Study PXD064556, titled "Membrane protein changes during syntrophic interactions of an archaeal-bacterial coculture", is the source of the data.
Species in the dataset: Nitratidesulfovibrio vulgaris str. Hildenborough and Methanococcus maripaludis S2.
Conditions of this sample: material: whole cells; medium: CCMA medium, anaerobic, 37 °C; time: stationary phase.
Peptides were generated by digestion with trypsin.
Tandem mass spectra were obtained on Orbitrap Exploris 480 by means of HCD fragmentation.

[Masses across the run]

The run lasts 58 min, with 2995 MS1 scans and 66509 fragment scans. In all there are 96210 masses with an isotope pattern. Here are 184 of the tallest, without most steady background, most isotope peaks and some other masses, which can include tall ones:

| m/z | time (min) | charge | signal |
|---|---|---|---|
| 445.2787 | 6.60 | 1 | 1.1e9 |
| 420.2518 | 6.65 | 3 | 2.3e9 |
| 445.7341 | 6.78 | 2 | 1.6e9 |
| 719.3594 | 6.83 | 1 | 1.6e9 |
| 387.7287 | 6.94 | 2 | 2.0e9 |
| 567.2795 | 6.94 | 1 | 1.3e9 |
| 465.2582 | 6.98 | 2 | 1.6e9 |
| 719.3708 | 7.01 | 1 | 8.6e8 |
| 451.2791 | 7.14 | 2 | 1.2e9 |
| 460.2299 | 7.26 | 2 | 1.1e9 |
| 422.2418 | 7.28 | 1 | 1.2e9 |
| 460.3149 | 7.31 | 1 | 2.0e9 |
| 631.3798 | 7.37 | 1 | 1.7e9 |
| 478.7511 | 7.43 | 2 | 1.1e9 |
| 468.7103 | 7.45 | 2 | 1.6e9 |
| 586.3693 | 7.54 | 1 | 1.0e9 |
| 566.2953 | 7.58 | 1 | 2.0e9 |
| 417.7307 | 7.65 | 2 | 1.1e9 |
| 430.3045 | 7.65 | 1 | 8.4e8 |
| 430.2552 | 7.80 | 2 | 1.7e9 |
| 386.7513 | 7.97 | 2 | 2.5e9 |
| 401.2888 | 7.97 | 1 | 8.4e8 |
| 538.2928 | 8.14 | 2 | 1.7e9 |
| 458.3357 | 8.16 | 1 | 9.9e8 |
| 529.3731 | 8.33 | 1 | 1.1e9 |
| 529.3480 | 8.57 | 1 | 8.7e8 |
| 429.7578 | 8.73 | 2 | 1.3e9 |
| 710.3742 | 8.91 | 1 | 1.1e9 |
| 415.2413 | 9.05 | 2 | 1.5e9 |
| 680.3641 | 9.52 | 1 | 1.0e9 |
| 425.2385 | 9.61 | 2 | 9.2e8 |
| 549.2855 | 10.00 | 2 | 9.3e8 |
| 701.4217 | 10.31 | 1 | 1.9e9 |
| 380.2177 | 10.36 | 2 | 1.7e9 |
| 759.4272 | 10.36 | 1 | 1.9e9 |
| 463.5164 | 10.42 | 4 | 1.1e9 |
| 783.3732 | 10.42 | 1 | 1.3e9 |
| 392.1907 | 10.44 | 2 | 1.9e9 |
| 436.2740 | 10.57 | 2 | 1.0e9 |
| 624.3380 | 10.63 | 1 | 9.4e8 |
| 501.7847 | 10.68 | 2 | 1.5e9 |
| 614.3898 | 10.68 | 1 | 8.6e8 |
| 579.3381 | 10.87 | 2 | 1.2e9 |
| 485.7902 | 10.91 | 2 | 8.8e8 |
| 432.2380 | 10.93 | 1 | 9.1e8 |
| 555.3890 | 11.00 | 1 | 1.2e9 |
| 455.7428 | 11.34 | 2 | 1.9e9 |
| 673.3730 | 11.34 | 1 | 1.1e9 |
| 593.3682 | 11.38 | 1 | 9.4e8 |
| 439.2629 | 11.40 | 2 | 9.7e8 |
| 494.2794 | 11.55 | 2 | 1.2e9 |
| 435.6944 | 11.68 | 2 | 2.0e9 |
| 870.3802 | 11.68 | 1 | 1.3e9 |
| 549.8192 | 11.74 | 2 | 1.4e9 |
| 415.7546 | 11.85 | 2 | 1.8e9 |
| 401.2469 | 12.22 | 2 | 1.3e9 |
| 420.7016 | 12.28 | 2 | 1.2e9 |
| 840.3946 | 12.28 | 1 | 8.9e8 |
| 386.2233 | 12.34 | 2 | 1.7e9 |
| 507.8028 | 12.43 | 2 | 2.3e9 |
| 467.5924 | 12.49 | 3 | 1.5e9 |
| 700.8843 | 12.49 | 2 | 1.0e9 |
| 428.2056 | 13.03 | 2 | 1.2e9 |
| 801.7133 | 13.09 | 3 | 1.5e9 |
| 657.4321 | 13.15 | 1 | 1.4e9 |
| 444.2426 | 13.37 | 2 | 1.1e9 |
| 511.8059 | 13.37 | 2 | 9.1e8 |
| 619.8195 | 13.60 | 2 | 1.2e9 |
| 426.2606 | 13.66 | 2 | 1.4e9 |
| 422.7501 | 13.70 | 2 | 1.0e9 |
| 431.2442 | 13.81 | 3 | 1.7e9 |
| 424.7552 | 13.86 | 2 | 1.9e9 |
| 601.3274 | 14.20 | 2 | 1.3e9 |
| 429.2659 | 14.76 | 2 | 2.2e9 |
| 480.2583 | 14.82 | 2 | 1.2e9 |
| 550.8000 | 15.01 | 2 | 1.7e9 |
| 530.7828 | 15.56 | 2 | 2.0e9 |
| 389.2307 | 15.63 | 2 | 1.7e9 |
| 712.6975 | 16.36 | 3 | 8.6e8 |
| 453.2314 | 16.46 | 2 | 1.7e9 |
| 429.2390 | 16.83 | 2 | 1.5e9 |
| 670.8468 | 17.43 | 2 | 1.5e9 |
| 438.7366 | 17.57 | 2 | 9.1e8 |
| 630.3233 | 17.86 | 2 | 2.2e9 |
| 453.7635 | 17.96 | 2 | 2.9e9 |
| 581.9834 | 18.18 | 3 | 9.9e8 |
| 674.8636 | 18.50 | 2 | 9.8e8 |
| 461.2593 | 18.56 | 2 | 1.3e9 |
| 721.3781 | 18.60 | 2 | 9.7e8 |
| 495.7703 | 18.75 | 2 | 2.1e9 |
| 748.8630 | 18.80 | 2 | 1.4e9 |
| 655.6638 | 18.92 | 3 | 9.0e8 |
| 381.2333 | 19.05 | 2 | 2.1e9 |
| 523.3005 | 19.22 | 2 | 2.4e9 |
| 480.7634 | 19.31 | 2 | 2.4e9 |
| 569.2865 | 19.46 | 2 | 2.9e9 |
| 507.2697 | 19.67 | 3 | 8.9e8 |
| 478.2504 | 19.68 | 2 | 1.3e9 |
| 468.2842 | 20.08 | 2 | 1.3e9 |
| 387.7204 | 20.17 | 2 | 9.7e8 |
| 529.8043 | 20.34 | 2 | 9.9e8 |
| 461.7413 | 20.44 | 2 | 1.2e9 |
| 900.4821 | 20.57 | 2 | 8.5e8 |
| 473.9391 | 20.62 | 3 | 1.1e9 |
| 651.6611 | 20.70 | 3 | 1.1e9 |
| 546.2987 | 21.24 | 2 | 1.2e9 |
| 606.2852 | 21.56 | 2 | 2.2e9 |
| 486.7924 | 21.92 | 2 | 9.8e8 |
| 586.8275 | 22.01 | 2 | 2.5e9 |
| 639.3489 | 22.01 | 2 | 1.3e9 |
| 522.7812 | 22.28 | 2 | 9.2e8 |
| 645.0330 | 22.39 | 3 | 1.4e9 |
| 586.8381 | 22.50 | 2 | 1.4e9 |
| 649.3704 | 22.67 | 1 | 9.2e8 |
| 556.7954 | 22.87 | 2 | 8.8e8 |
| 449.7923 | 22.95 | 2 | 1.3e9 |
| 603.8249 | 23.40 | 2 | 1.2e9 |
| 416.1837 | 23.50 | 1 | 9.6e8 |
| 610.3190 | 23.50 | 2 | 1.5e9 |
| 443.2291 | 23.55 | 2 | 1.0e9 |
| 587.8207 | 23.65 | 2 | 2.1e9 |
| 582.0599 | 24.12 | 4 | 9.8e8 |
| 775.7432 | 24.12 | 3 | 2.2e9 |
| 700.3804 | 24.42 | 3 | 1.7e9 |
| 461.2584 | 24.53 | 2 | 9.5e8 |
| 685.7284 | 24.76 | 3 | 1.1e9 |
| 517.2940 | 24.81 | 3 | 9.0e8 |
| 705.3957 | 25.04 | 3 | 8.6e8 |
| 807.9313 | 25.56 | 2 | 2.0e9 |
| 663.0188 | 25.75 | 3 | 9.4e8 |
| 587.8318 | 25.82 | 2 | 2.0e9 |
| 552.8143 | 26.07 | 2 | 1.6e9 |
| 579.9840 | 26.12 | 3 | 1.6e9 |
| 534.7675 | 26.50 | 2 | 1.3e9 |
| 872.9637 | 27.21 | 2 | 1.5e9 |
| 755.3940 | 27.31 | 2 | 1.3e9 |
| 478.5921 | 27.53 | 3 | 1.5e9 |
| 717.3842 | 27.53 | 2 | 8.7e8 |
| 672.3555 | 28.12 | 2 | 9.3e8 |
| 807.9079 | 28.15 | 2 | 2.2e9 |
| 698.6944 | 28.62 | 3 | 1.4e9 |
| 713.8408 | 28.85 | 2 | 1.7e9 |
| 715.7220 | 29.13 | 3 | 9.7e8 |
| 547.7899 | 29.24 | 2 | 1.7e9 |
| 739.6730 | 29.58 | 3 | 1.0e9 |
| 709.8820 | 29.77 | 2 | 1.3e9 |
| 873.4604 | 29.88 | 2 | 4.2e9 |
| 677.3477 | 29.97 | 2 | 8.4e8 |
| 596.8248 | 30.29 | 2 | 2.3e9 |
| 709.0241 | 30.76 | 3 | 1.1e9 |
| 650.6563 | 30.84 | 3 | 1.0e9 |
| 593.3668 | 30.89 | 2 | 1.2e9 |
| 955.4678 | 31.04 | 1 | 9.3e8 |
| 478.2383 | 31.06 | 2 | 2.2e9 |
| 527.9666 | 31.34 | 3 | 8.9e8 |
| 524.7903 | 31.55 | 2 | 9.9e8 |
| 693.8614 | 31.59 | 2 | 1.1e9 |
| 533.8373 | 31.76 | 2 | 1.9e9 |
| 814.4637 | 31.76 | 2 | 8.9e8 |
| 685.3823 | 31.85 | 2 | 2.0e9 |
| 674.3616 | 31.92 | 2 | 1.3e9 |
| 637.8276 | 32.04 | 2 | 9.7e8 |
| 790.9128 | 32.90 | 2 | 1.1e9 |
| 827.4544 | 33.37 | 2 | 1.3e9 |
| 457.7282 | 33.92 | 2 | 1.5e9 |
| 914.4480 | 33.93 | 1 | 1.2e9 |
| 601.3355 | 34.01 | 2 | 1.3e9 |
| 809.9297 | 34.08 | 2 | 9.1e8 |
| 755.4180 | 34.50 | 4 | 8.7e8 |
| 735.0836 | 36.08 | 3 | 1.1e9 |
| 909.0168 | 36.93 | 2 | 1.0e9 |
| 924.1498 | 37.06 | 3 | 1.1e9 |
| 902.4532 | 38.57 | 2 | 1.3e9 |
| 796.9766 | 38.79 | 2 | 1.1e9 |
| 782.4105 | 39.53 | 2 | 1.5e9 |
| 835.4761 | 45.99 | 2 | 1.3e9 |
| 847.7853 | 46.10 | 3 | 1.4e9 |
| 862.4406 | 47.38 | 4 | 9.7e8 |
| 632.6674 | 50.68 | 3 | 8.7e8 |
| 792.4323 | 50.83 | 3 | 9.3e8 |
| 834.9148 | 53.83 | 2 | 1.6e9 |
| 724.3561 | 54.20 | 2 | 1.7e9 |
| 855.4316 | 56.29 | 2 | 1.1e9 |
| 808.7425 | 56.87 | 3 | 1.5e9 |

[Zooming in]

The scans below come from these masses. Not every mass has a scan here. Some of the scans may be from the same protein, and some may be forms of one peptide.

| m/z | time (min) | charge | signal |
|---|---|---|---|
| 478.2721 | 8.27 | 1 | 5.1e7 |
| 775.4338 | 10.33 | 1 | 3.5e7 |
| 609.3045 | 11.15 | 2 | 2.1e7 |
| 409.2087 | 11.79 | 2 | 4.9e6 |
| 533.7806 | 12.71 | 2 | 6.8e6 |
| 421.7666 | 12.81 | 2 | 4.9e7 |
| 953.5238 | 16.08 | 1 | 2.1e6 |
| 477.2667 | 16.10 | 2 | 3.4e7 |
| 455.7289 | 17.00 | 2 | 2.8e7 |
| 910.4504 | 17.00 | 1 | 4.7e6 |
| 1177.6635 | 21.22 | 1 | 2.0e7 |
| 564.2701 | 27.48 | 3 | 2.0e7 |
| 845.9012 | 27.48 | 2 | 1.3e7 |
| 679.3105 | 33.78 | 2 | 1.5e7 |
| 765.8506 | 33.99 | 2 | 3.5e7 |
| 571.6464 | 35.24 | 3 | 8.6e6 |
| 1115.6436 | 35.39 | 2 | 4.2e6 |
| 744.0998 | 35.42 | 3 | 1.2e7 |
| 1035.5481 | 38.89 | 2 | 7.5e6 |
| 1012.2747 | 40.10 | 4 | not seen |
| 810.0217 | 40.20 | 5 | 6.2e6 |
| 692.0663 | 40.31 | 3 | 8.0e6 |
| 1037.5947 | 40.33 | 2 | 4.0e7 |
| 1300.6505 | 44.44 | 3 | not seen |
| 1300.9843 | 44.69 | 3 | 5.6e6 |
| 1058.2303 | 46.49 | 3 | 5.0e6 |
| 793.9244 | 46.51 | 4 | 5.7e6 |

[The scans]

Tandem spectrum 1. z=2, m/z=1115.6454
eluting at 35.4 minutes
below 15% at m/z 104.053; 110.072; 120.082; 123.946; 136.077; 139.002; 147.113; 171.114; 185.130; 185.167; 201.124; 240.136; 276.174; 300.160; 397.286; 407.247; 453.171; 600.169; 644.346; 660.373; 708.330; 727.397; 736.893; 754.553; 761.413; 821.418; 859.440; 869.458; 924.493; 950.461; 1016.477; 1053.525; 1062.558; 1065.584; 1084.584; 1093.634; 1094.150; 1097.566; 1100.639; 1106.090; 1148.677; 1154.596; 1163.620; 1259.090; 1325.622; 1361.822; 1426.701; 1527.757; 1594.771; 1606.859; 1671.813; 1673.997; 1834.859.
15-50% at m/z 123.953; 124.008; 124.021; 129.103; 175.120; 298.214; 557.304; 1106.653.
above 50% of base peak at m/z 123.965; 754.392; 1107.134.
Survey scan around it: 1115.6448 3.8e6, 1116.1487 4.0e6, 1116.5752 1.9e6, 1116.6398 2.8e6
Fragment ions: 1107.13 is precursor-NH3^2, 1106.65 is precursor-H2O^2, 175.12 is y1, 557.30 is b5, 1065.58 is b10, 1674.00 is y16, 644.35 is b6, 869.46 is b8, 1148.68 is y11-NH3, 1361.82 is y13, 300.16 is internal VAE
Best candidate: RTVAESPQPVPIAAVGQLLQR (confidence 0.90)
Protein: Conserved domain protein (DVU_1985, Q72AK7, Nitratidesulfovibrio vulgaris)
Likely interfering peptide: ALIVYGSTTGNTEYTAETIAR [z=2] - 185.13 is b2, 298.21 is b3, 397.29 is b4, 660.37 is y6, 924.49 is y8, 1426.70 is y13, 1527.76 is y14, 1671.81 is y16, 1834.86 is y17

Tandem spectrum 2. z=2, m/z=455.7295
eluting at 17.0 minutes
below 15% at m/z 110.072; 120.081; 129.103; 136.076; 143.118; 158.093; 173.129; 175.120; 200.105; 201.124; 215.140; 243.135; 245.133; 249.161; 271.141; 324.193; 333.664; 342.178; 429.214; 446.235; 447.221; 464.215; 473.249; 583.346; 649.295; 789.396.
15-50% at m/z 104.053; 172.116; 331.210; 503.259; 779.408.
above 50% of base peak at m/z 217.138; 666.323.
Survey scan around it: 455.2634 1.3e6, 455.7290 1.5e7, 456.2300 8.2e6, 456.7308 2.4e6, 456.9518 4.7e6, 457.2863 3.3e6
Fragment ions: 666.32 is y6, 217.14 is a2, 503.26 is y5, 779.41 is y7, 331.21 is y3, 104.05 is M immonium, 136.08 is Y immonium, 245.13 is b2, 175.12 is y1, 446.24 is y4, 649.30 is y6-NH3, 333.66 is y6^2, 158.09 is y1-NH3, 429.21 is y4-NH3
Best candidate: MLYGDGVR (confidence 0.99)
Protein: Conserved domain protein (DVU_1985, Q72AK7, Nitratidesulfovibrio vulgaris)

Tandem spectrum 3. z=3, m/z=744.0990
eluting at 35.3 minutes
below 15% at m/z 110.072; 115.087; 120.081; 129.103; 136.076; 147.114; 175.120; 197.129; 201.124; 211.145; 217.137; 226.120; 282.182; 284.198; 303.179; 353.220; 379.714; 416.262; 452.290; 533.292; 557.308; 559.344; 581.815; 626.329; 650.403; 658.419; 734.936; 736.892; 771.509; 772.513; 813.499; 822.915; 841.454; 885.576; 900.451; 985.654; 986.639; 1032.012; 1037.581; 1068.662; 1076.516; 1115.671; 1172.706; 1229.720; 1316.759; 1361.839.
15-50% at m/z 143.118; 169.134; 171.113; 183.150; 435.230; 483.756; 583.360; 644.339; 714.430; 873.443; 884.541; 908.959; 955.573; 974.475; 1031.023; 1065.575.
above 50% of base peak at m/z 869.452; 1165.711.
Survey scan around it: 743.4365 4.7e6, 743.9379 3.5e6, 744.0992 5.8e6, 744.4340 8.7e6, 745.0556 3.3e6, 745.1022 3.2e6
The same neutral mass as scan 1, in a different charge state and at about the same time. Recurring here: that scan's b5, b6, b8, b10, y1 and y13.
Fragment ions: 1165.71 is y11, 869.45 is b8, 1065.58 is b10, 169.13 is internal PV-CO, 714.43 is y6, 955.57 is y9, 644.34 is b6, 143.12 is internal VA-CO, 483.76 is b9^2, 171.11 is internal VA, 583.36 is y11^2, 884.54 is y8, 183.15 is internal PI-CO, 435.23 is b8^2, 1037.58 is a10, 226.12 is internal PQ, 813.50 is y7, 557.31 is b5, 282.18 is internal PIA, 353.22 is internal PIAA, 211.15 is internal PI, 175.12 is y1, 626.33 is b6-H2O, 197.13 is internal PV, 841.45 is a8, 533.29 is b10^2, 1361.84 is y13, 581.82 is b11^2, 416.26 is y3, 1068.66 is y10, 303.18 is y2, 452.29 is internal PIAAV, 201.12 is internal TV
Best candidate: RTVAESPQPVPIAAVGQLLQR (confidence 0.99)
Protein: Conserved domain protein (DVU_1985, Q72AK7, Nitratidesulfovibrio vulgaris)

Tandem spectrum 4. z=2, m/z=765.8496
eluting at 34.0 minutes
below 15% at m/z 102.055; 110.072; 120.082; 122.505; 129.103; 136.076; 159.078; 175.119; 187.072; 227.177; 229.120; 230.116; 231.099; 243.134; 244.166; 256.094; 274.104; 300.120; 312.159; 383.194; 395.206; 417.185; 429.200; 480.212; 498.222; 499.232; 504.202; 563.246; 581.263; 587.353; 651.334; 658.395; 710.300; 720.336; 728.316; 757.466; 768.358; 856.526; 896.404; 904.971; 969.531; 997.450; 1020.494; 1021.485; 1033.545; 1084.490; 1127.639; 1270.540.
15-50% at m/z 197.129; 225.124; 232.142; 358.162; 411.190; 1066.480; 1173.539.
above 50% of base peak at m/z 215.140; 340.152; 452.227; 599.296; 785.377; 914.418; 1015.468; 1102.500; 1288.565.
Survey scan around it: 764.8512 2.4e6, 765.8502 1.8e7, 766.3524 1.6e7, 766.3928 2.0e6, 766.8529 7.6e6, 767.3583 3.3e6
Fragment ions: 1102.50 is y9, 785.38 is y6, 1015.47 is y8, 1288.57 is y11, 215.14 is a2, 340.15 is b3-H2O, 452.23 is y4, 599.30 is y5, 914.42 is y7, 1173.54 is y10, 225.12 is b2-H2O, 411.19 is b4-H2O, 232.14 is y2, 358.16 is b3, 243.13 is b2, 395.21 is y3, 498.22 is b5-H2O, 175.12 is y1, 187.07 is internal DA, 102.06 is a1, 1084.49 is y9-H2O, 429.20 is b4, 159.08 is internal AS, 896.40 is y7-H2O, 274.10 is internal DAS, 997.45 is y8-H2O, 256.09 is internal DAS-H2O, 136.08 is Y immonium, 229.12 is internal LD, 499.23 is y8-H2O^2, 728.32 is b7-H2O, 231.10 is internal TE, 120.08 is F immonium
Best candidate: ELDASTEWFGYGR (confidence 0.99)
Protein: Conserved domain protein (DVU_1985, Q72AK7, Nitratidesulfovibrio vulgaris)

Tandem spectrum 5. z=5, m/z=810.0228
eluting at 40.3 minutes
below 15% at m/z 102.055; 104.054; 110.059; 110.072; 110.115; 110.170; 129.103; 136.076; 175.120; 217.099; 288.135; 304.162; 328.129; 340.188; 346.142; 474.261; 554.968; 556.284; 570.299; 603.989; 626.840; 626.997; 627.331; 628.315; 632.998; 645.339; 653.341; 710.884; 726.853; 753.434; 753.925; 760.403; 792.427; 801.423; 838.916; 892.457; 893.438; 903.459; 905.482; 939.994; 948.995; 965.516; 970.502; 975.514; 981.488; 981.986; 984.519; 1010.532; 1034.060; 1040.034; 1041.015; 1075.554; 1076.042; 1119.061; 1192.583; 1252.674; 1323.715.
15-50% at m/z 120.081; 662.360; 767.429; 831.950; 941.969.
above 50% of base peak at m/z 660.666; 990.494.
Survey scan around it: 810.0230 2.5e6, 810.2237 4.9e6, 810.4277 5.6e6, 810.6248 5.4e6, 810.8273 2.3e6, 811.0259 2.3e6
Fragment ions: 990.49 is y17^2, 660.67 is y17^3, 831.95 is b14^2, 767.43 is b13^2, 662.36 is b11^2, 120.08 is F immonium, 941.97 is y16^2, 939.99 is b16-H2O^2, 975.51 is b17-H2O^2, 984.52 is b17^2, 1323.72 is b11, 981.99 is y17-NH3^2, 1040.03 is y18^2, 905.48 is b15^2, 628.32 is y16^3, 710.88 is b12^2, 340.19 is internal PIE, 570.30 is b9^2, 626.84 is b10^2, 893.44 is y15^2, 949.00 is b16^2, 102.06 is E immonium, 1252.67 is b10, 1034.06 is b18^2, 554.97 is b14^3, 981.49 is y17-H2O^2, 1075.55 is y19^2, 304.16 is y2, 633.00 is b16^3, 760.40 is b6, 175.12 is y1, 136.08 is Y immonium, 1010.53 is b8, 1119.06 is y20^2, 474.26 is b12^3, 1192.58 is y21^2, 110.07 is H immonium, 603.99 is b15^3, 726.85 is y12^2
Best candidate: LRDFIDHLEIAPIEFSAVPPGYLFEAGRHQPPEER (confidence 0.99)
Protein: Conserved domain protein (DVU_1985, Q72AK7, Nitratidesulfovibrio vulgaris)

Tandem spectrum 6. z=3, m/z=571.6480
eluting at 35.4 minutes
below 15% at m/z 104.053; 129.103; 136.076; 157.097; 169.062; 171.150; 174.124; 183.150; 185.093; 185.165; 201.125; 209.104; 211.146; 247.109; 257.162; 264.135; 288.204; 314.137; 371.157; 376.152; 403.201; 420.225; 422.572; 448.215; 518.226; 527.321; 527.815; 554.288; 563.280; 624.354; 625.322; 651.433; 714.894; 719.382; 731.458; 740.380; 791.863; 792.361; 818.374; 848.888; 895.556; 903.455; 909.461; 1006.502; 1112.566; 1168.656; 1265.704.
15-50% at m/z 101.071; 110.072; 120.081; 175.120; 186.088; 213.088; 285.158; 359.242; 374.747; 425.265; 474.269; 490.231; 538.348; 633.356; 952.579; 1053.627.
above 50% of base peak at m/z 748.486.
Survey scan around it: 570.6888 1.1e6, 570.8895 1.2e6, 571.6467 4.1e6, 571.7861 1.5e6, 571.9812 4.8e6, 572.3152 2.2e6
Fragment ions: 748.49 is y6, 120.08 is F immonium, 285.16 is b3, 633.36 is y11^2, 110.07 is H immonium, 101.07 is Q immonium, 374.75 is y6^2, 538.35 is y4, 425.27 is y3, 175.12 is y1, 186.09 is internal GQ, 1053.63 is y9, 952.58 is y8, 213.09 is internal PD, 129.10 is a2, 714.89 is y12^2, 1265.70 is y11, 1168.66 is y10, 518.23 is internal PDTGF, 651.43 is y5, 136.08 is Y immonium, 314.14 is internal PDT, 157.10 is b2, 288.20 is y2, 895.56 is y7, 527.32 is y9^2, 183.15 is internal PL-CO, 371.16 is internal PDTG, 624.35 is y11-H2O^2, 257.16 is a3, 185.09 is internal PD-CO, 818.37 is b8, 731.46 is y6-NH3, 403.20 is internal TGFP, 376.15 is internal YPD, 211.15 is internal PL
Best candidate: VGQYPDTGFPLLHLR (confidence 0.99)
Protein: YkgJ family cysteine cluster protein (DVU_0143, Q72FS0, Nitratidesulfovibrio vulgaris)
Likely interfering peptide: VVAHFEGMLQHMSDNLDALR [z=4] - 359.24 is y3, 474.27 is y4, 740.38 is b7, 903.46 is y8, 1112.57 is b10

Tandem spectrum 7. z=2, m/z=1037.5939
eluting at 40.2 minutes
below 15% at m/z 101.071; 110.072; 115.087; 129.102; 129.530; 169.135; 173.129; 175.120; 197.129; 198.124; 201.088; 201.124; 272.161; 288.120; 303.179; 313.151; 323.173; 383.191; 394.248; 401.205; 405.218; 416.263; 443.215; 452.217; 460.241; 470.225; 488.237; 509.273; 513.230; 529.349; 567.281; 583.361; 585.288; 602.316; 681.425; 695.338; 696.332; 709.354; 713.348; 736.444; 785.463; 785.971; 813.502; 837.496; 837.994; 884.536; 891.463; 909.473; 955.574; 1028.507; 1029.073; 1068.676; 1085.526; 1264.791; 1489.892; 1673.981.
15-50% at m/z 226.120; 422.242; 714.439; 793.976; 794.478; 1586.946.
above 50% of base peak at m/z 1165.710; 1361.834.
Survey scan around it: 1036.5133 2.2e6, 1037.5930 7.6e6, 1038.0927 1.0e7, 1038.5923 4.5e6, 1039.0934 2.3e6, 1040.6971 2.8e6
Against scan 3, this peptide measures about 156.10 Da lighter. The peaks in common include that scan's y2, y3, y7, y8, y9, y11, y11^2 and y13. Shifted by that mass: scan 3's b5 to 401.21 (b4 here), b6 to 488.24 (b5 here), b8 to 713.35 (b7 here), b10 to 909.47 (b9 here).
Fragment ions: 1165.71 is y11, 1361.83 is y13, 226.12 is internal PQ, 1586.95 is y15, 794.48 is y15^2 M+1, 422.24 is internal PQPV, 793.98 is y15^2, 955.57 is y9, 288.12 is internal AES, 488.24 is b5, 201.12 is b2, 713.35 is b7, 470.23 is b5-H2O, 583.36 is y11^2, 884.54 is y8, 909.47 is b9, 813.50 is y7, 173.13 is a2, 272.16 is b3, 837.99 is y16^2 M+1, 401.21 is b4, 695.34 is b7-H2O, 837.50 is y16^2, 201.09 is internal AE, 175.12 is y1, 891.46 is b9-H2O, 681.43 is y13^2, 313.15 is internal SPQ, 303.18 is y2, 1489.89 is y14, 101.07 is Q immonium, 416.26 is y3, 1673.98 is y16, 1264.79 is y12, 198.12 is internal PQ-CO, 529.35 is y4, 460.24 is a5, 785.97 is y15-NH3^2 M+1, 567.28 is b6-H2O, 1029.07 is precursor-NH3^2, 785.46 is y15-NH3^2, 323.17 is internal PQP, 585.29 is b6, 169.14 is internal PV-CO, 197.13 is internal PV, 383.19 is b4-H2O
Best candidate: TVAESPQPVPIAAVGQLLQR (confidence 0.99)
Protein: Conserved domain protein (DVU_1985, Q72AK7, Nitratidesulfovibrio vulgaris)

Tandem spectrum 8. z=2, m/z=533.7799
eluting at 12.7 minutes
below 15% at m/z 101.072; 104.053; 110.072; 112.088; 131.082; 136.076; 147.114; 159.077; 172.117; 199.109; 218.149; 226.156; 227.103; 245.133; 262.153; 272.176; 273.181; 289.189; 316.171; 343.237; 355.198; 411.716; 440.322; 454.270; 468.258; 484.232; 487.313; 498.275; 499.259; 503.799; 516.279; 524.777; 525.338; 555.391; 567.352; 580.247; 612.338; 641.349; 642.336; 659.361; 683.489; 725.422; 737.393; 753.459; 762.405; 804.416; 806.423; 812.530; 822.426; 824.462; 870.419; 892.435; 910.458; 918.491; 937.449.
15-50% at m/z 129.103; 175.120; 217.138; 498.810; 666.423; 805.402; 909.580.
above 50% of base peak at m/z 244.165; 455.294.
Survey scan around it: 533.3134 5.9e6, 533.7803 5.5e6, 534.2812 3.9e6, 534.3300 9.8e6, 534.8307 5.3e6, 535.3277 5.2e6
Compared with scan 2, the neutral mass is about 156.10 Da heavier. Shared peaks include that scan's b2 and y1. Moved by the same mass, divided by the ion's charge: that scan's y3 to 487.31 (y4 here), y5 to 659.36 (y6 here), y6 to 822.43 (y7 here), y6^2 to 411.72 (y7^2 here).
Fragment ions: 217.14 is a2, 175.12 is y1, 805.40 is y7-NH3, 411.72 is y7^2, 245.13 is b2, 468.26 is y8^2, 487.31 is y4, 136.08 is Y immonium, 642.34 is y6-NH3, 524.78 is precursor-H2O^2, 822.43 is y7, 104.05 is M immonium, 804.42 is y7-H2O, 892.44 is b8, 659.36 is y6, 112.09 is R-NH3 immonium, 641.35 is y6-H2O, 580.25 is b5, 918.49 is y8-NH3
Best candidate: MLYGDGVRR (confidence 0.99)
Protein: Conserved domain protein (DVU_1985, Q72AK7, Nitratidesulfovibrio vulgaris)

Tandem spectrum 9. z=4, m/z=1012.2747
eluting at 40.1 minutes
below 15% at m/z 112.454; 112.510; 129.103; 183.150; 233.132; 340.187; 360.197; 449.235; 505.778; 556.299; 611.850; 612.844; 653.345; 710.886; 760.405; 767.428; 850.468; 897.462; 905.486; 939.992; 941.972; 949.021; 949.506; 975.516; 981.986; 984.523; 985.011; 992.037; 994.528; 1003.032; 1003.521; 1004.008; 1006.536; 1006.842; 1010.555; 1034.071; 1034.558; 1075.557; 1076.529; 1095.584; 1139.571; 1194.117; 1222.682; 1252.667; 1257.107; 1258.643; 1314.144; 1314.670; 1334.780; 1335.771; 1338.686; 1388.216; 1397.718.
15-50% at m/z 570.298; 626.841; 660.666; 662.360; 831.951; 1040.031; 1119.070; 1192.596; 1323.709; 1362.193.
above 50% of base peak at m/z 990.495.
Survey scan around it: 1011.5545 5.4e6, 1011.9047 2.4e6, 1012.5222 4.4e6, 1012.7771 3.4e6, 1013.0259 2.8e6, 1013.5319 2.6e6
The same neutral mass as scan 5, at another charge and at about the same time. Recurring here: that scan's b17^2, y16^2, y17^2, y17^3, y18^2, y19^2, y20^2 and y21^2.
Fragment ions: 990.50 is y17^2, 570.30 is b9^2, 662.36 is b11^2, 1362.19 is y24^2, 626.84 is b10^2, 1323.71 is b11, 1192.60 is y21^2, 1119.07 is y20^2, 660.67 is y17^3, 831.95 is b14^2, 1040.03 is y18^2, 975.52 is b17-H2O^2, 1075.56 is y19^2, 1257.11 is y22^2, 984.52 is b17^2, 905.49 is b15^2, 449.24 is b7^2, 767.43 is b13^2, 505.78 is b8^2, 710.89 is b12^2, 939.99 is b16-H2O^2, 981.99 is y17-NH3^2, 1252.67 is b10, 897.46 is b7, 760.41 is b6, 1397.72 is y25^2, 941.97 is y16^2, 340.19 is internal PIE, 1010.56 is b8
Best candidate: LRDFIDHLEIAPIEFSAVPPGYLFEAGRHQPPEER (confidence 0.90)
Protein: Conserved domain protein (DVU_1985, Q72AK7, Nitratidesulfovibrio vulgaris)

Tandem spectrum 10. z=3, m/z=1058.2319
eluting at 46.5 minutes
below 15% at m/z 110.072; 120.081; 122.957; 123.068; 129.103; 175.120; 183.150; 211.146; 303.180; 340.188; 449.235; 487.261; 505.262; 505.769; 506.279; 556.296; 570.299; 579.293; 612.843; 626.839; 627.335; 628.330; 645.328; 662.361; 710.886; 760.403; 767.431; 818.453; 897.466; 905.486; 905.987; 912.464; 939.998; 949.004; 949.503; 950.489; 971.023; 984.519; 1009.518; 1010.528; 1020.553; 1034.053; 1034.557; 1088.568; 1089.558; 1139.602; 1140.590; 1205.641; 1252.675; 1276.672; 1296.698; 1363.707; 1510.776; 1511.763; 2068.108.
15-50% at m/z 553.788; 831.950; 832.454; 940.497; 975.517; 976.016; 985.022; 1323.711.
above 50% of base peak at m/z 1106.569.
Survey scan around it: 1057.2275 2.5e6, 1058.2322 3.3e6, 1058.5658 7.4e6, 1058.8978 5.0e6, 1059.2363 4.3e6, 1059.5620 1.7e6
Compared with scan 9, the neutral mass is about 873.40 Da lighter. Shared peaks include that scan's b10^2, b11, b11^2, b12^2, b13^2, b14^2, b15^2 and b17^2. Shifted by that mass, divided by the ion's charge: scan 9's y16^2 to 505.26 (y9^2 here), y17^2 to 553.79 (y10^2 here).
Fragment ions: 1106.57 is y10, 553.79 is y10^2, 976.02 is b17-NH3^2, 940.50 is b16-NH3^2, 832.45 is b14^2 M+1, 985.02 is b17^2 M+1, 1323.71 is b11, 975.52 is b17-H2O^2, 831.95 is b14^2, 662.36 is b11^2, 949.50 is b16^2 M+1, 570.30 is b9^2, 905.99 is b15^2 M+1, 1010.53 is y9 M+1, 1034.56 is b18^2 M+1, 1009.52 is y9, 940.00 is b16-H2O^2, 984.52 is b17^2, 1205.64 is y11, 760.40 is b6, 905.49 is b15^2, 340.19 is internal PIE, 1252.68 is b10, 767.43 is b13^2, 626.84 is b10^2, 949.00 is b16^2, 710.89 is b12^2, 505.77 is y9^2 M+1, 505.26 is y9^2, 1276.67 is y12, 1034.05 is b18^2, 1363.71 is y13, 487.26 is internal PIEF, 897.47 is b7, 183.15 is internal PI-CO, 645.33 is internal PIEFSA, 912.46 is y8, 120.08 is F immonium, 110.07 is H immonium, 449.24 is b7^2, 1510.78 is y14, 175.12 is y1, 1088.57 is y10-H2O, 303.18 is y3, 579.29 is y5, 211.15 is internal PI
Best candidate: LRDFIDHLEIAPIEFSAVPPGYLFEAGR (confidence 0.99)
Protein: Conserved domain protein (DVU_1985, Q72AK7, Nitratidesulfovibrio vulgaris)

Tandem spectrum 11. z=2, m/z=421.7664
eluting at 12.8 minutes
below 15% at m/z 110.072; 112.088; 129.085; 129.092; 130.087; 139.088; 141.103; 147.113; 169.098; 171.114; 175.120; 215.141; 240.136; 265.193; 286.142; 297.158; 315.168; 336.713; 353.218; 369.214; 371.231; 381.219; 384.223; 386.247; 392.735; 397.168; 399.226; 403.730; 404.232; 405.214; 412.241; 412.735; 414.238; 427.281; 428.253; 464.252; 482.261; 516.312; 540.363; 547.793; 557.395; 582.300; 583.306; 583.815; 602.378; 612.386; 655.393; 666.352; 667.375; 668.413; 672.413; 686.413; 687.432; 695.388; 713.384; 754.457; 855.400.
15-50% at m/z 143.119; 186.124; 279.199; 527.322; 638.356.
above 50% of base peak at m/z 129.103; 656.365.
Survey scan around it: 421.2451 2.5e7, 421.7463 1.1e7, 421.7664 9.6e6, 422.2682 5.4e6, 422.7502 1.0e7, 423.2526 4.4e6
Fragment ions: 279.20 is y4^2, 143.12 is a2, 655.39 is y5-NH3, 175.12 is y1, 286.14 is b3, 386.25 is y6^2, 672.41 is y5, 171.11 is b2, 668.41 is b6, 336.71 is y5^2, 540.36 is y4-NH3, 112.09 is R-NH3 immonium, 427.28 is y3-NH3, 754.46 is y6-NH3, 399.23 is b4, 557.40 is y4, 371.23 is a4, 381.22 is b4-H2O
Best candidate: AVDLIRR (confidence 0.99)
Protein: Conserved domain protein (DVU_1985, Q72AK7, Nitratidesulfovibrio vulgaris)

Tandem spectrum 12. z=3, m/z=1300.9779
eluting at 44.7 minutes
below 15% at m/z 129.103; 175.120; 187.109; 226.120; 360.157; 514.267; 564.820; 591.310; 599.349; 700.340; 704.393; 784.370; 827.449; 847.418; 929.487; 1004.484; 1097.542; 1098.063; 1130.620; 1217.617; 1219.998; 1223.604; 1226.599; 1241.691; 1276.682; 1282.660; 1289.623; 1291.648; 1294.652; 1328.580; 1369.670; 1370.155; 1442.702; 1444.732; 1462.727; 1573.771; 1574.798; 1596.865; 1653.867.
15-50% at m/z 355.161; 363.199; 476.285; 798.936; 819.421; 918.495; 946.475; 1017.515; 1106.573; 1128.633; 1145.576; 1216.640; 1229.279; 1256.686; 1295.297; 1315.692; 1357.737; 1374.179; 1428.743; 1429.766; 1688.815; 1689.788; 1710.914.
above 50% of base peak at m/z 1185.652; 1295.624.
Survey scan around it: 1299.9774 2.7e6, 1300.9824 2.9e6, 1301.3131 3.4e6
Fragment ions: 1185.65 is y11, 1357.74 is y13, 1256.69 is y12, 1128.63 is y10, 946.48 is b7, 1145.58 is b9, 1315.69 is b11, 819.42 is y7, 1688.82 is b14, 918.50 is y8, 1106.57 is y22^2, 363.20 is y3, 1017.52 is b8, 476.29 is y4, 355.16 is internal PQE, 1710.91 is y18, 798.94 is y16^2, 704.39 is y6, 175.12 is y1, 591.31 is y5, 1444.73 is b12, 847.42 is b6, 1596.87 is y16, 1294.65 is precursor-H2O^3, 226.12 is internal PQ, 1098.06 is y22-NH3^2, 929.49 is y19^2, 700.34 is b5, 1573.77 is b13, 1369.67 is y27-NH3^2, 564.82 is y10^2, 514.27 is b4, 1653.87 is y17, 827.45 is y17^2
Best candidate: IREDWFVAQAVEEDPQEFGGPAATAGPIVDLDISTR picked at isotope +1 (confidence 0.90); or IREDWFVAQAVEEDPQ(deam)EFGGPAATAGPIVDLDISTR (confidence 0.10)
Deamidation and a 13C precursor both add about 1 Da.
Protein: Conserved domain protein (DVU_1985, Q72AK7, Nitratidesulfovibrio vulgaris)

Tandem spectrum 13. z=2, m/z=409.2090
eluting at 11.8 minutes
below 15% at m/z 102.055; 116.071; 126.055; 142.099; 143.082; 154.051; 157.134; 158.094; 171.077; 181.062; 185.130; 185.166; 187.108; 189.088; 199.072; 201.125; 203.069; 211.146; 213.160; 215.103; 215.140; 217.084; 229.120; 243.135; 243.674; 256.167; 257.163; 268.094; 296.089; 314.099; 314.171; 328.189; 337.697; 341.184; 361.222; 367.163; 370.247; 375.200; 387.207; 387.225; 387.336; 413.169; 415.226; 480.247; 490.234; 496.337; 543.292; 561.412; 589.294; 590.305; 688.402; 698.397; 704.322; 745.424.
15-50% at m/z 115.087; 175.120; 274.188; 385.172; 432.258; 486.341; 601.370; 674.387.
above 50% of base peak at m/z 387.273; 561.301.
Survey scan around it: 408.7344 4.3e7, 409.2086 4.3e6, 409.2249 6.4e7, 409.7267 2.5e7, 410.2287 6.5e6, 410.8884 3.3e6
Fragment ions: 175.12 is y1, 102.06 is E immonium, 704.32 is y6, 589.29 is y5, 158.09 is y1-NH3, 201.13 is a2, 375.20 is y3, 328.19 is b3, 229.12 is b2, 490.23 is y4
Best candidate: LDVDEAR (confidence 0.90)
Protein: YkgJ family cysteine cluster protein (DVU_0143, Q72FS0, Nitratidesulfovibrio vulgaris)
Likely interfering peptide: AALEASVR [z=2] - 143.08 is b2, 256.17 is b3, 274.19 is y2, 361.22 is y3, 432.26 is y4, 561.30 is y5, 674.39 is y6, 745.42 is y7

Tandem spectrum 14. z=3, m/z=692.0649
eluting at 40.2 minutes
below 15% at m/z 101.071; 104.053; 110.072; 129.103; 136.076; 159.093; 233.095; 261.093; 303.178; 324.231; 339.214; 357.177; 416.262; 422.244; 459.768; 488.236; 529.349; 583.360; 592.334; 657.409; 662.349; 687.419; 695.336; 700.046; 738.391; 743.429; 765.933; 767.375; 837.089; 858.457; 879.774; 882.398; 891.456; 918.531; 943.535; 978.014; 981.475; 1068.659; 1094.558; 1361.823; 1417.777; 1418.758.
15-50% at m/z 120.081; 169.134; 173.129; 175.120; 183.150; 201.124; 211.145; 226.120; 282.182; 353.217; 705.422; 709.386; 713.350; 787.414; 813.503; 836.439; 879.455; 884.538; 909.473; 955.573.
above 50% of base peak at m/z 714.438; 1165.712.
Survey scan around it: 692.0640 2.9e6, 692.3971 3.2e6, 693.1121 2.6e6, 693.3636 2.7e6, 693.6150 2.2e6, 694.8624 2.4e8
The same neutral mass as scan 7, in a different charge state and at about the same time. Recurring here: that scan's y3, y4, y7, y8, y9, y11, y11^2 and y13.
Fragment ions: 1165.71 is y11, 714.44 is y6, 713.35 is b7, 173.13 is a2, 955.57 is y9, 201.12 is b2, 183.15 is internal PI-CO, 813.50 is y7, 884.54 is y8, 211.15 is internal PI, 909.47 is b9, 282.18 is internal PIA, 226.12 is internal PQ, 175.12 is y1, 1417.78 is b15, 583.36 is y11^2, 422.24 is internal PQPV, 488.24 is b5, 416.26 is y3, 657.41 is y5, 303.18 is y2, 101.07 is Q immonium, 695.34 is b7-H2O, 1361.82 is y13, 529.35 is y4, 891.46 is b9-H2O, 1068.66 is y10
Best candidate: TVAESPQPVPIAAVGQLLQR (confidence 0.99)
Protein: Conserved domain protein (DVU_1985, Q72AK7, Nitratidesulfovibrio vulgaris)

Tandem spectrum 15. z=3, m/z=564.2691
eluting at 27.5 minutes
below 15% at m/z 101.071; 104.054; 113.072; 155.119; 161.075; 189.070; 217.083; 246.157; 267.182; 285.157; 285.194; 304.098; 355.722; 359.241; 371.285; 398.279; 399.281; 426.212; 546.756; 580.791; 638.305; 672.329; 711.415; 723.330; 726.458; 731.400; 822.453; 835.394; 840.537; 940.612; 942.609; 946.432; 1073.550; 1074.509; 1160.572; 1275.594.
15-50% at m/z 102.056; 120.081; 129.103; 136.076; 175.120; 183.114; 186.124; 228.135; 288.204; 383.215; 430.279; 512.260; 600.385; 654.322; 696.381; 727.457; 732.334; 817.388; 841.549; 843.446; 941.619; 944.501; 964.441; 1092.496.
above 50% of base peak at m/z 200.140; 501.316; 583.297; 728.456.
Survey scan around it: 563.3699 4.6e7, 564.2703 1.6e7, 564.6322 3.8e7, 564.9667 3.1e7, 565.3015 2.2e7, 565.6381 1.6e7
Fragment ions: 200.14 is a2, 583.30 is y5, 696.38 is y6, 843.45 is y7, 944.50 is y8, 228.14 is b2, 512.26 is y4, 732.33 is y13^2, 383.22 is y3, 102.06 is E immonium, 175.12 is y1, 120.08 is F immonium, 1275.59 is y11, 638.31 is y11^2, 246.16 is y2, 1073.55 is y9, 580.79 is y10^2, 304.10 is internal GMD, 1160.57 is y10, 723.33 is b13^2, 285.16 is b3, 104.05 is M immonium
Best candidate: NLGMDSETFIAEHAR (confidence 0.99)
Protein: YkgJ family cysteine cluster protein (DVU_0143, Q72FS0, Nitratidesulfovibrio vulgaris)
Likely interfering peptide: ETGRIDYEQVAALAR [z=3] - 359.24 is y3, 430.28 is y4, 501.32 is y5, 600.39 is y6, 835.39 is b7, 964.44 is b8, 1092.50 is b9

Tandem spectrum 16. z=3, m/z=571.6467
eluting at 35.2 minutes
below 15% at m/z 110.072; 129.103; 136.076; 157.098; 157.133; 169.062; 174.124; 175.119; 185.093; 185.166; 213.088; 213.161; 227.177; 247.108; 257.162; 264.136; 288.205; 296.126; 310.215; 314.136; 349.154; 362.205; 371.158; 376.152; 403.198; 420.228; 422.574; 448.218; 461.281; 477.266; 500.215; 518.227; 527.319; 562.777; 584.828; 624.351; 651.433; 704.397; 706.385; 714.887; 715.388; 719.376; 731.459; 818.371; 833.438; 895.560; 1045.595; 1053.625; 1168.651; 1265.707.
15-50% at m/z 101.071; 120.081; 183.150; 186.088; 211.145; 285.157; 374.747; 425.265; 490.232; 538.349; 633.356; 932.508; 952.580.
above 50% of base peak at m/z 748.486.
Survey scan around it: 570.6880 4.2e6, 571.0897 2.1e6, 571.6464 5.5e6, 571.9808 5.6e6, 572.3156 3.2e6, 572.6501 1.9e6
Same precursor as scan 6 and at about the same time. Shared peaks include that scan's y7, y8, y9, y9^2, y10, y11, y11^2 and y12^2.
Fragment ions: 748.49 is y6, 285.16 is b3, 633.36 is y11^2, 120.08 is F immonium, 101.07 is Q immonium, 183.15 is internal PL-CO, 374.75 is y6^2, 538.35 is y4, 211.15 is internal PL, 952.58 is y8, 425.27 is y3, 186.09 is internal GQ, 129.10 is a2, 1053.63 is y9, 213.09 is internal PD, 1168.65 is y10, 715.39 is y12^2 M+1, 714.89 is y12^2, 651.43 is y5, 136.08 is Y immonium, 1265.71 is y11, 175.12 is y1, 157.10 is b2, 518.23 is internal PDTGF, 895.56 is y7, 314.14 is internal PDT, 527.32 is y9^2, 624.35 is y11-H2O^2, 257.16 is a3, 288.21 is y2, 371.16 is internal PDTG, 420.23 is a4, 110.07 is H immonium, 448.22 is b4, 349.15 is internal GQY, 818.37 is b8, 731.46 is y6-NH3, 185.09 is internal PD-CO, 584.83 is y10^2, 227.18 is internal LL, 403.20 is internal TGFP, 296.13 is internal PDT-H2O, 376.15 is internal YPD
Best candidate: VGQYPDTGFPLLHLR (confidence 0.99)
Protein: YkgJ family cysteine cluster protein (DVU_0143, Q72FS0, Nitratidesulfovibrio vulgaris)

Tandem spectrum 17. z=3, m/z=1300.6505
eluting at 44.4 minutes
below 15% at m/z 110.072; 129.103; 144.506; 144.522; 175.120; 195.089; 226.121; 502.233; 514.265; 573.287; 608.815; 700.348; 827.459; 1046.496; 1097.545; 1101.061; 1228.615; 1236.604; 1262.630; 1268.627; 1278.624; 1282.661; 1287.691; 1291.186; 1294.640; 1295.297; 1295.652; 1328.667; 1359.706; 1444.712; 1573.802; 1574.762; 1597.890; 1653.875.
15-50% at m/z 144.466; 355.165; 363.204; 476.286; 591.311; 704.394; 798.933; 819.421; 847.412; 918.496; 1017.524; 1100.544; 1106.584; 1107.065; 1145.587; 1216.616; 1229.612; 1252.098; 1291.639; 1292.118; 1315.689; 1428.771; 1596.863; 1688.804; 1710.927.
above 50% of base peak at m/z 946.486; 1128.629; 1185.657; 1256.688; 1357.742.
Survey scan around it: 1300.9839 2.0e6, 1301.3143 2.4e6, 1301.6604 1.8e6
Fragment ions: 1185.66 is y11, 1357.74 is y13, 1256.69 is y12, 1128.63 is y10, 946.49 is b7, 1145.59 is b9, 1106.58 is y22^2, 819.42 is y7, 1315.69 is b11, 1688.80 is b14, 1216.62 is b10, 1017.52 is b8, 1428.77 is y14, 1710.93 is y18, 918.50 is y8, 798.93 is y16^2, 476.29 is y4, 847.41 is b6, 363.20 is y3, 1596.86 is y16, 355.17 is internal PQE, 704.39 is y6, 591.31 is y5, 502.23 is internal PQEF, 1236.60 is b22^2, 1294.64 is precursor-H2O^3, 1444.71 is b12, 175.12 is y1, 1653.88 is y17, 1573.80 is b13, 514.27 is b4, 700.35 is b5, 226.12 is internal PQ, 1228.62 is y24^2, 573.29 is b9^2, 1287.69 is a11, 1097.55 is y22-H2O^2, 608.82 is b10^2, 827.46 is y17^2
Best candidate: IREDWFVAQAVEEDPQEFGGPAATAGPIVDLDISTR (confidence 0.99)
Protein: Conserved domain protein (DVU_1985, Q72AK7, Nitratidesulfovibrio vulgaris)

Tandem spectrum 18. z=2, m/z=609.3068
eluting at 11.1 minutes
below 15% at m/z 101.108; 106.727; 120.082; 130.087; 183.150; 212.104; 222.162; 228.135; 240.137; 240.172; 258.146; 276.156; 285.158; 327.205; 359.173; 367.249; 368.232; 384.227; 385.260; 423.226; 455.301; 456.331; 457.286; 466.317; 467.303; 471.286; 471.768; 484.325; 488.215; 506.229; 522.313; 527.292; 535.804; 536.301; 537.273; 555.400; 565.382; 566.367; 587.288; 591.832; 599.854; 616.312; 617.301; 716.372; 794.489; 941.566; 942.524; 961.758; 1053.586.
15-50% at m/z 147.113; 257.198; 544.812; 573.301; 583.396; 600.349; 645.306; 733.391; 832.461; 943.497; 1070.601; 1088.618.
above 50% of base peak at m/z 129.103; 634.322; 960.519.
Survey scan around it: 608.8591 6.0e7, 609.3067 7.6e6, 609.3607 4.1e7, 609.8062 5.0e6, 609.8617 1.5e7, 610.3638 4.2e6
Fragment ions: none
Best candidate: unassigned
A peptide near this m/z would explain some peaks: KKQVVPNFEK [z=2] - 147.11 is y1, 257.20 is b2, 276.16 is y2, 423.23 is y3, 484.33 is b4, 583.40 is b5, 634.32 is y5, 733.39 is y6, 794.49 is b7, 832.46 is y7, 960.52 is y8, 1070.60 is b9

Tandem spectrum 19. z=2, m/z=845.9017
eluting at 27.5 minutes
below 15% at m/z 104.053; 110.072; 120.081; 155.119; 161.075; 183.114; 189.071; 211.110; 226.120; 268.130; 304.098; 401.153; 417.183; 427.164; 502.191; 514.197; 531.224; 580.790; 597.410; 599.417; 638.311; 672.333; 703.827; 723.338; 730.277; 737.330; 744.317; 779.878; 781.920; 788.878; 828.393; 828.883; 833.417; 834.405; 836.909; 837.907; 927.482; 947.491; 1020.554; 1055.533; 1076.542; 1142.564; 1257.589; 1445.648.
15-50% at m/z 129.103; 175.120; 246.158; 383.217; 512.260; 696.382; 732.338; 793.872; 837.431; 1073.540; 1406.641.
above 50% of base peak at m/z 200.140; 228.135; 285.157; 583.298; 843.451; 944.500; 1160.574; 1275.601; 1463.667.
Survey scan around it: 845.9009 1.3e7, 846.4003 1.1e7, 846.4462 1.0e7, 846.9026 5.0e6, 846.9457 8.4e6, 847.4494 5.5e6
The same neutral mass as scan 15, in a different charge state and at about the same time. Recurring here: scan 15's y6, y7, y8, y9, y10, y10^2, y11 and y13^2.
Fragment ions: 200.14 is a2, 1463.67 is y13, 1275.60 is y11, 228.14 is b2, 944.50 is y8, 583.30 is y5, 1160.57 is y10, 285.16 is b3, 843.45 is y7, 696.38 is y6, 732.34 is y13^2, 1073.54 is y9, 383.22 is y3, 512.26 is y4, 1406.64 is y12, 175.12 is y1, 246.16 is y2, 788.88 is y14^2, 104.05 is M immonium, 531.22 is b5, 723.34 is y13-H2O^2, 1445.65 is b13, 110.07 is H immonium, 1257.59 is y11-H2O, 417.18 is internal LGMD, 580.79 is y10^2, 120.08 is F immonium, 703.83 is y12^2, 211.11 is b2-NH3, 514.20 is b5-NH3, 1142.56 is y10-H2O, 268.13 is b3-NH3, 1055.53 is y9-H2O, 161.08 is internal GM-CO, 730.28 is b7-NH3, 779.88 is y14-H2O^2, 189.07 is internal GM, 304.10 is internal GMD
Best candidate: NLGMDSETFIAEHAR (confidence 0.99)
Protein: YkgJ family cysteine cluster protein (DVU_0143, Q72FS0, Nitratidesulfovibrio vulgaris)

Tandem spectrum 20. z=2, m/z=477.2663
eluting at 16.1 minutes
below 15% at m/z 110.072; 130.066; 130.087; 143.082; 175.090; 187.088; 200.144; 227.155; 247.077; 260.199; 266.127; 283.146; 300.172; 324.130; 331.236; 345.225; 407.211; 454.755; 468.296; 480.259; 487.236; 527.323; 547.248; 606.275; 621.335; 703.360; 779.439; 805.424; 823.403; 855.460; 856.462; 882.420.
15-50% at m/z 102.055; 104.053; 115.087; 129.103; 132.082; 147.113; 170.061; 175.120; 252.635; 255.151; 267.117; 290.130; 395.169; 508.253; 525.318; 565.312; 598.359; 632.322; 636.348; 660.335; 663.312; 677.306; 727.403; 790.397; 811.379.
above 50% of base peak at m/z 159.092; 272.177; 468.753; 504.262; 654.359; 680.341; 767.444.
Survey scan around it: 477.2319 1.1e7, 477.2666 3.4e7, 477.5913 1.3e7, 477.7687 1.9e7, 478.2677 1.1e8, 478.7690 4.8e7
Fragment ions: 654.36 is y6, 468.75 is precursor-NH3^2, 159.09 is W immonium, 767.44 is y7, 272.18 is a2, 129.10 is y1-H2O, 147.11 is y1, 525.32 is y5, 395.17 is internal EGHA, 636.35 is y6-H2O, 102.06 is E immonium, 130.09 is y1-NH3, 300.17 is b2, 110.07 is H immonium, 331.24 is y3, 468.30 is y4, 266.13 is internal GHA, 324.13 is internal EGH, 260.20 is y2
Best candidate: WLEGHALK (confidence 0.99)
Protein: Conserved domain protein (DVU_1985, Q72AK7, Nitratidesulfovibrio vulgaris)
Likely interfering peptide: KGEVLAEAGAPMTR [z=3] - 175.12 is y1, 407.21 is y3, 504.26 is y4, 527.32 is b5, 598.36 is b6, 632.32 is y6, 703.36 is y7, 727.40 is b7, 855.46 is b9

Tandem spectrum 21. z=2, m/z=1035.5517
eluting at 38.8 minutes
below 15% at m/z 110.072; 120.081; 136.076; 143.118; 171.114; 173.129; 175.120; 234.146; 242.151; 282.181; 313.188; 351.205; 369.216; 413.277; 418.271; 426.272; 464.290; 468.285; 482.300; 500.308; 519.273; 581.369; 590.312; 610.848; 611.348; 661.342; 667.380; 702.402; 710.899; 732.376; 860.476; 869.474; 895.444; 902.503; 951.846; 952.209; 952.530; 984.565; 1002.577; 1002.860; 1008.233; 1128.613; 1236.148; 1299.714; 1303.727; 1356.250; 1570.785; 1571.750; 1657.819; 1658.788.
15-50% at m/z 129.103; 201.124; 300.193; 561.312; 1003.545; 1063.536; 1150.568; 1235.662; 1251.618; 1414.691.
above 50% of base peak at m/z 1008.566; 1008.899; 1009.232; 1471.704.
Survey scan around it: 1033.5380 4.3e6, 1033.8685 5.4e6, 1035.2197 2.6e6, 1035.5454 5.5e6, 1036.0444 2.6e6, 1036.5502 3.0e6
Fragment ions: 1471.70 is y14, 1063.54 is y10, 1251.62 is y12, 1150.57 is y11, 300.19 is b3, 1414.69 is y13, 201.12 is b2, 482.30 is b5-H2O, 1657.82 is y16, 1570.79 is y15, 902.50 is b9-H2O, 175.12 is y1, 732.38 is y7, 136.08 is Y immonium, 282.18 is b3-H2O, 661.34 is y6, 173.13 is a2, 413.28 is b4, 581.37 is b6-H2O, 500.31 is b5, 895.44 is y8, 590.31 is y5, 519.27 is y4
Best candidate: SLVLSVGYTSPAYAAAASWR (confidence 0.90)
Protein: Conserved domain protein (DVU_1985, Q72AK7, Nitratidesulfovibrio vulgaris)

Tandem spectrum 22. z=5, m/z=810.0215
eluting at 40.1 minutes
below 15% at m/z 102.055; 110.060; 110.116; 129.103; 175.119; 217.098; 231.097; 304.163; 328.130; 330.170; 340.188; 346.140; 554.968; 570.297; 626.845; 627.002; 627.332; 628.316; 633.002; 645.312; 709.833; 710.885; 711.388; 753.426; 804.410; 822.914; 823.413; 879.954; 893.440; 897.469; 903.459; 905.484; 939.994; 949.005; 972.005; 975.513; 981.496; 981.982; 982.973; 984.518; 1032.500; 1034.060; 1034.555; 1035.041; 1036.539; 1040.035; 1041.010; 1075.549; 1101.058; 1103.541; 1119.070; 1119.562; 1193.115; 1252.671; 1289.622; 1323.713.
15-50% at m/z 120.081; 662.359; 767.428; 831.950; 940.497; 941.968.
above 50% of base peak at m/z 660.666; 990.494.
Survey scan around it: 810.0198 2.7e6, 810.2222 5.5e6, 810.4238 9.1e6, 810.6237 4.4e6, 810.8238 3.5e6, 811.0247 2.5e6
The same neutral mass as scan 9, in a different charge state and at about the same time. Recurring here: scan 9's b15^2, b17^2, y16^2, y17^2, y17^3, y18^2, y19^2 and y20^2.
Fragment ions: 990.49 is y17^2, 660.67 is y17^3, 831.95 is b14^2, 662.36 is b11^2, 767.43 is b13^2, 120.08 is F immonium, 941.97 is y16^2, 940.50 is b16-H2O^2 M+1, 939.99 is b16-H2O^2, 975.51 is b17-H2O^2, 984.52 is b17^2, 981.98 is y17-NH3^2, 1323.71 is b11, 1034.56 is b18^2 M+1, 905.48 is b15^2, 1040.04 is y18^2, 949.01 is b16^2, 626.85 is b10^2, 340.19 is internal PIE, 893.44 is y15^2, 628.32 is y16^3, 711.39 is b12^2 M+1, 570.30 is b9^2, 304.16 is y2, 102.06 is E immonium, 1119.56 is y20^2 M+1, 710.89 is b12^2, 981.50 is y17-H2O^2, 1034.06 is b18^2, 1252.67 is b10, 554.97 is b14^3, 633.00 is b16^3, 175.12 is y1, 1075.55 is y19^2, 1119.07 is y20^2, 897.47 is b7
Best candidate: LRDFIDHLEIAPIEFSAVPPGYLFEAGRHQPPEER (confidence 0.90)
Protein: Conserved domain protein (DVU_1985, Q72AK7, Nitratidesulfovibrio vulgaris)

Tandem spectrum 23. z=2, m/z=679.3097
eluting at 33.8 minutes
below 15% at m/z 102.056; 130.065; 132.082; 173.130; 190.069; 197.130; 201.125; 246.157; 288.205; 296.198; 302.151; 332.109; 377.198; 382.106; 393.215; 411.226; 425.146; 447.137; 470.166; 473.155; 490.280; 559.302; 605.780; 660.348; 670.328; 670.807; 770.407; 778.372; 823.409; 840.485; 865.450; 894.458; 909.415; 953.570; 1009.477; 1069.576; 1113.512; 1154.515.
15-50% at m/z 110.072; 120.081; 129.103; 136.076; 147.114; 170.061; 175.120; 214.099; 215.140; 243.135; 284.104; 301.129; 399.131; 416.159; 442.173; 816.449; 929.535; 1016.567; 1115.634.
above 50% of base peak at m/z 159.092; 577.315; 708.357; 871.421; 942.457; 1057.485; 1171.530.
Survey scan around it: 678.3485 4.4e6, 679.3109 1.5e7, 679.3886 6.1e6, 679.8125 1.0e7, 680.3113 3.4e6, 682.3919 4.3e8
Fragment ions: 159.09 is W immonium, 1057.49 is y9, 708.36 is y6, 871.42 is y7, 1171.53 is y10, 942.46 is y8, 577.32 is y5, 399.13 is b3-NH3, 284.10 is b2-NH3, 136.08 is Y immonium, 416.16 is b3, 175.12 is y1, 301.13 is b2, 377.20 is y3, 490.28 is y4, 470.17 is b4-NH3, 559.30 is y5-H2O, 173.13 is internal SL-CO, 246.16 is y2, 201.13 is internal SL
Best candidate: WNDAYMSLMAR (confidence 0.99)
Protein: YkgJ family cysteine cluster protein (DVU_0143, Q72FS0, Nitratidesulfovibrio vulgaris)
Likely interfering peptide: ELVSLGQELELK [z=2] - 147.11 is y1, 243.14 is b2, 816.45 is y7, 929.54 is y8, 1016.57 is y9, 1115.63 is y10

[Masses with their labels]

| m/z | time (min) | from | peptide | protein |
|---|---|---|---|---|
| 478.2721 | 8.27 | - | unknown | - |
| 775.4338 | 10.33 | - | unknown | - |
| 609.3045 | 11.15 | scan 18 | unknown | - |
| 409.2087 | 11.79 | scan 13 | LDVDEAR | YkgJ family cysteine cluster protein (Q72FS0) |
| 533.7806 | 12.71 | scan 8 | MLYGDGVRR | Conserved domain protein (Q72AK7) |
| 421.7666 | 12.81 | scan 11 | AVDLIRR | Conserved domain protein (Q72AK7) |
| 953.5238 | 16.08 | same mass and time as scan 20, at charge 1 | WLEGHALK | Conserved domain protein (Q72AK7) |
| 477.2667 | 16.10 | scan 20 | WLEGHALK | Conserved domain protein (Q72AK7) |
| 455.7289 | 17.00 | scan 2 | MLYGDGVR | Conserved domain protein (Q72AK7) |
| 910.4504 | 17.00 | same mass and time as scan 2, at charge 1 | MLYGDGVR | Conserved domain protein (Q72AK7) |
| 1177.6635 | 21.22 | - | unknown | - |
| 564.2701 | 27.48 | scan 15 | NLGMDSETFIAEHAR | YkgJ family cysteine cluster protein (Q72FS0) |
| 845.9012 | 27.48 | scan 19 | NLGMDSETFIAEHAR | YkgJ family cysteine cluster protein (Q72FS0) |
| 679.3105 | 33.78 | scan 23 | WNDAYMSLMAR | YkgJ family cysteine cluster protein (Q72FS0) |
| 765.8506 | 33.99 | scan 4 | ELDASTEWFGYGR | Conserved domain protein (Q72AK7) |
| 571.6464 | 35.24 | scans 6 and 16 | VGQYPDTGFPLLHLR | YkgJ family cysteine cluster protein (Q72FS0) |
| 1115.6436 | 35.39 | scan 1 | RTVAESPQPVPIAAVGQLLQR | Conserved domain protein (Q72AK7) |
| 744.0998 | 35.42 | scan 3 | RTVAESPQPVPIAAVGQLLQR | Conserved domain protein (Q72AK7) |
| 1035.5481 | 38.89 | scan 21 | SLVLSVGYTSPAYAAAASWR | Conserved domain protein (Q72AK7) |
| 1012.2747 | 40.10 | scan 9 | LRDFIDHLEIAPIEFSAVPPGYLFEAGRHQPPEER | Conserved domain protein (Q72AK7) |
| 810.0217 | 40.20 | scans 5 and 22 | LRDFIDHLEIAPIEFSAVPPGYLFEAGRHQPPEER | Conserved domain protein (Q72AK7) |
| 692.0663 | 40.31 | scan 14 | TVAESPQPVPIAAVGQLLQR | Conserved domain protein (Q72AK7) |
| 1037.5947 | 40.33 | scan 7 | TVAESPQPVPIAAVGQLLQR | Conserved domain protein (Q72AK7) |
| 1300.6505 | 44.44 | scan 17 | IREDWFVAQAVEEDPQEFGGPAATAGPIVDLDISTR | Conserved domain protein (Q72AK7) |
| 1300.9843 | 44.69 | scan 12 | IREDWFVAQAVEEDPQEFGGPAATAGPIVDLDISTR picked at isotope +1 | Conserved domain protein (Q72AK7) |
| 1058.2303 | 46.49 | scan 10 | LRDFIDHLEIAPIEFSAVPPGYLFEAGR | Conserved domain protein (Q72AK7) |
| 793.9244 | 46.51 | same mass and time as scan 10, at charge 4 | LRDFIDHLEIAPIEFSAVPPGYLFEAGR | Conserved domain protein (Q72AK7) |

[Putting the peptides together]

- Scans 1, 2, 3, 4, 5, 7, 8, 9, 10, 11, 12, 14, 17, 20, 21 and 22: 11 peptides of Conserved domain protein (DVU_1985, Q72AK7, Nitratidesulfovibrio vulgaris). These scans cover residues 46-62 and 148-278 of its 418 residues.
- Scans 6, 13, 15, 16, 19 and 23: 4 peptides of YkgJ family cysteine cluster protein (DVU_0143, Q72FS0, Nitratidesulfovibrio vulgaris). These scans cover residues 59-88, 170-180 and 219-225 of its 258 residues.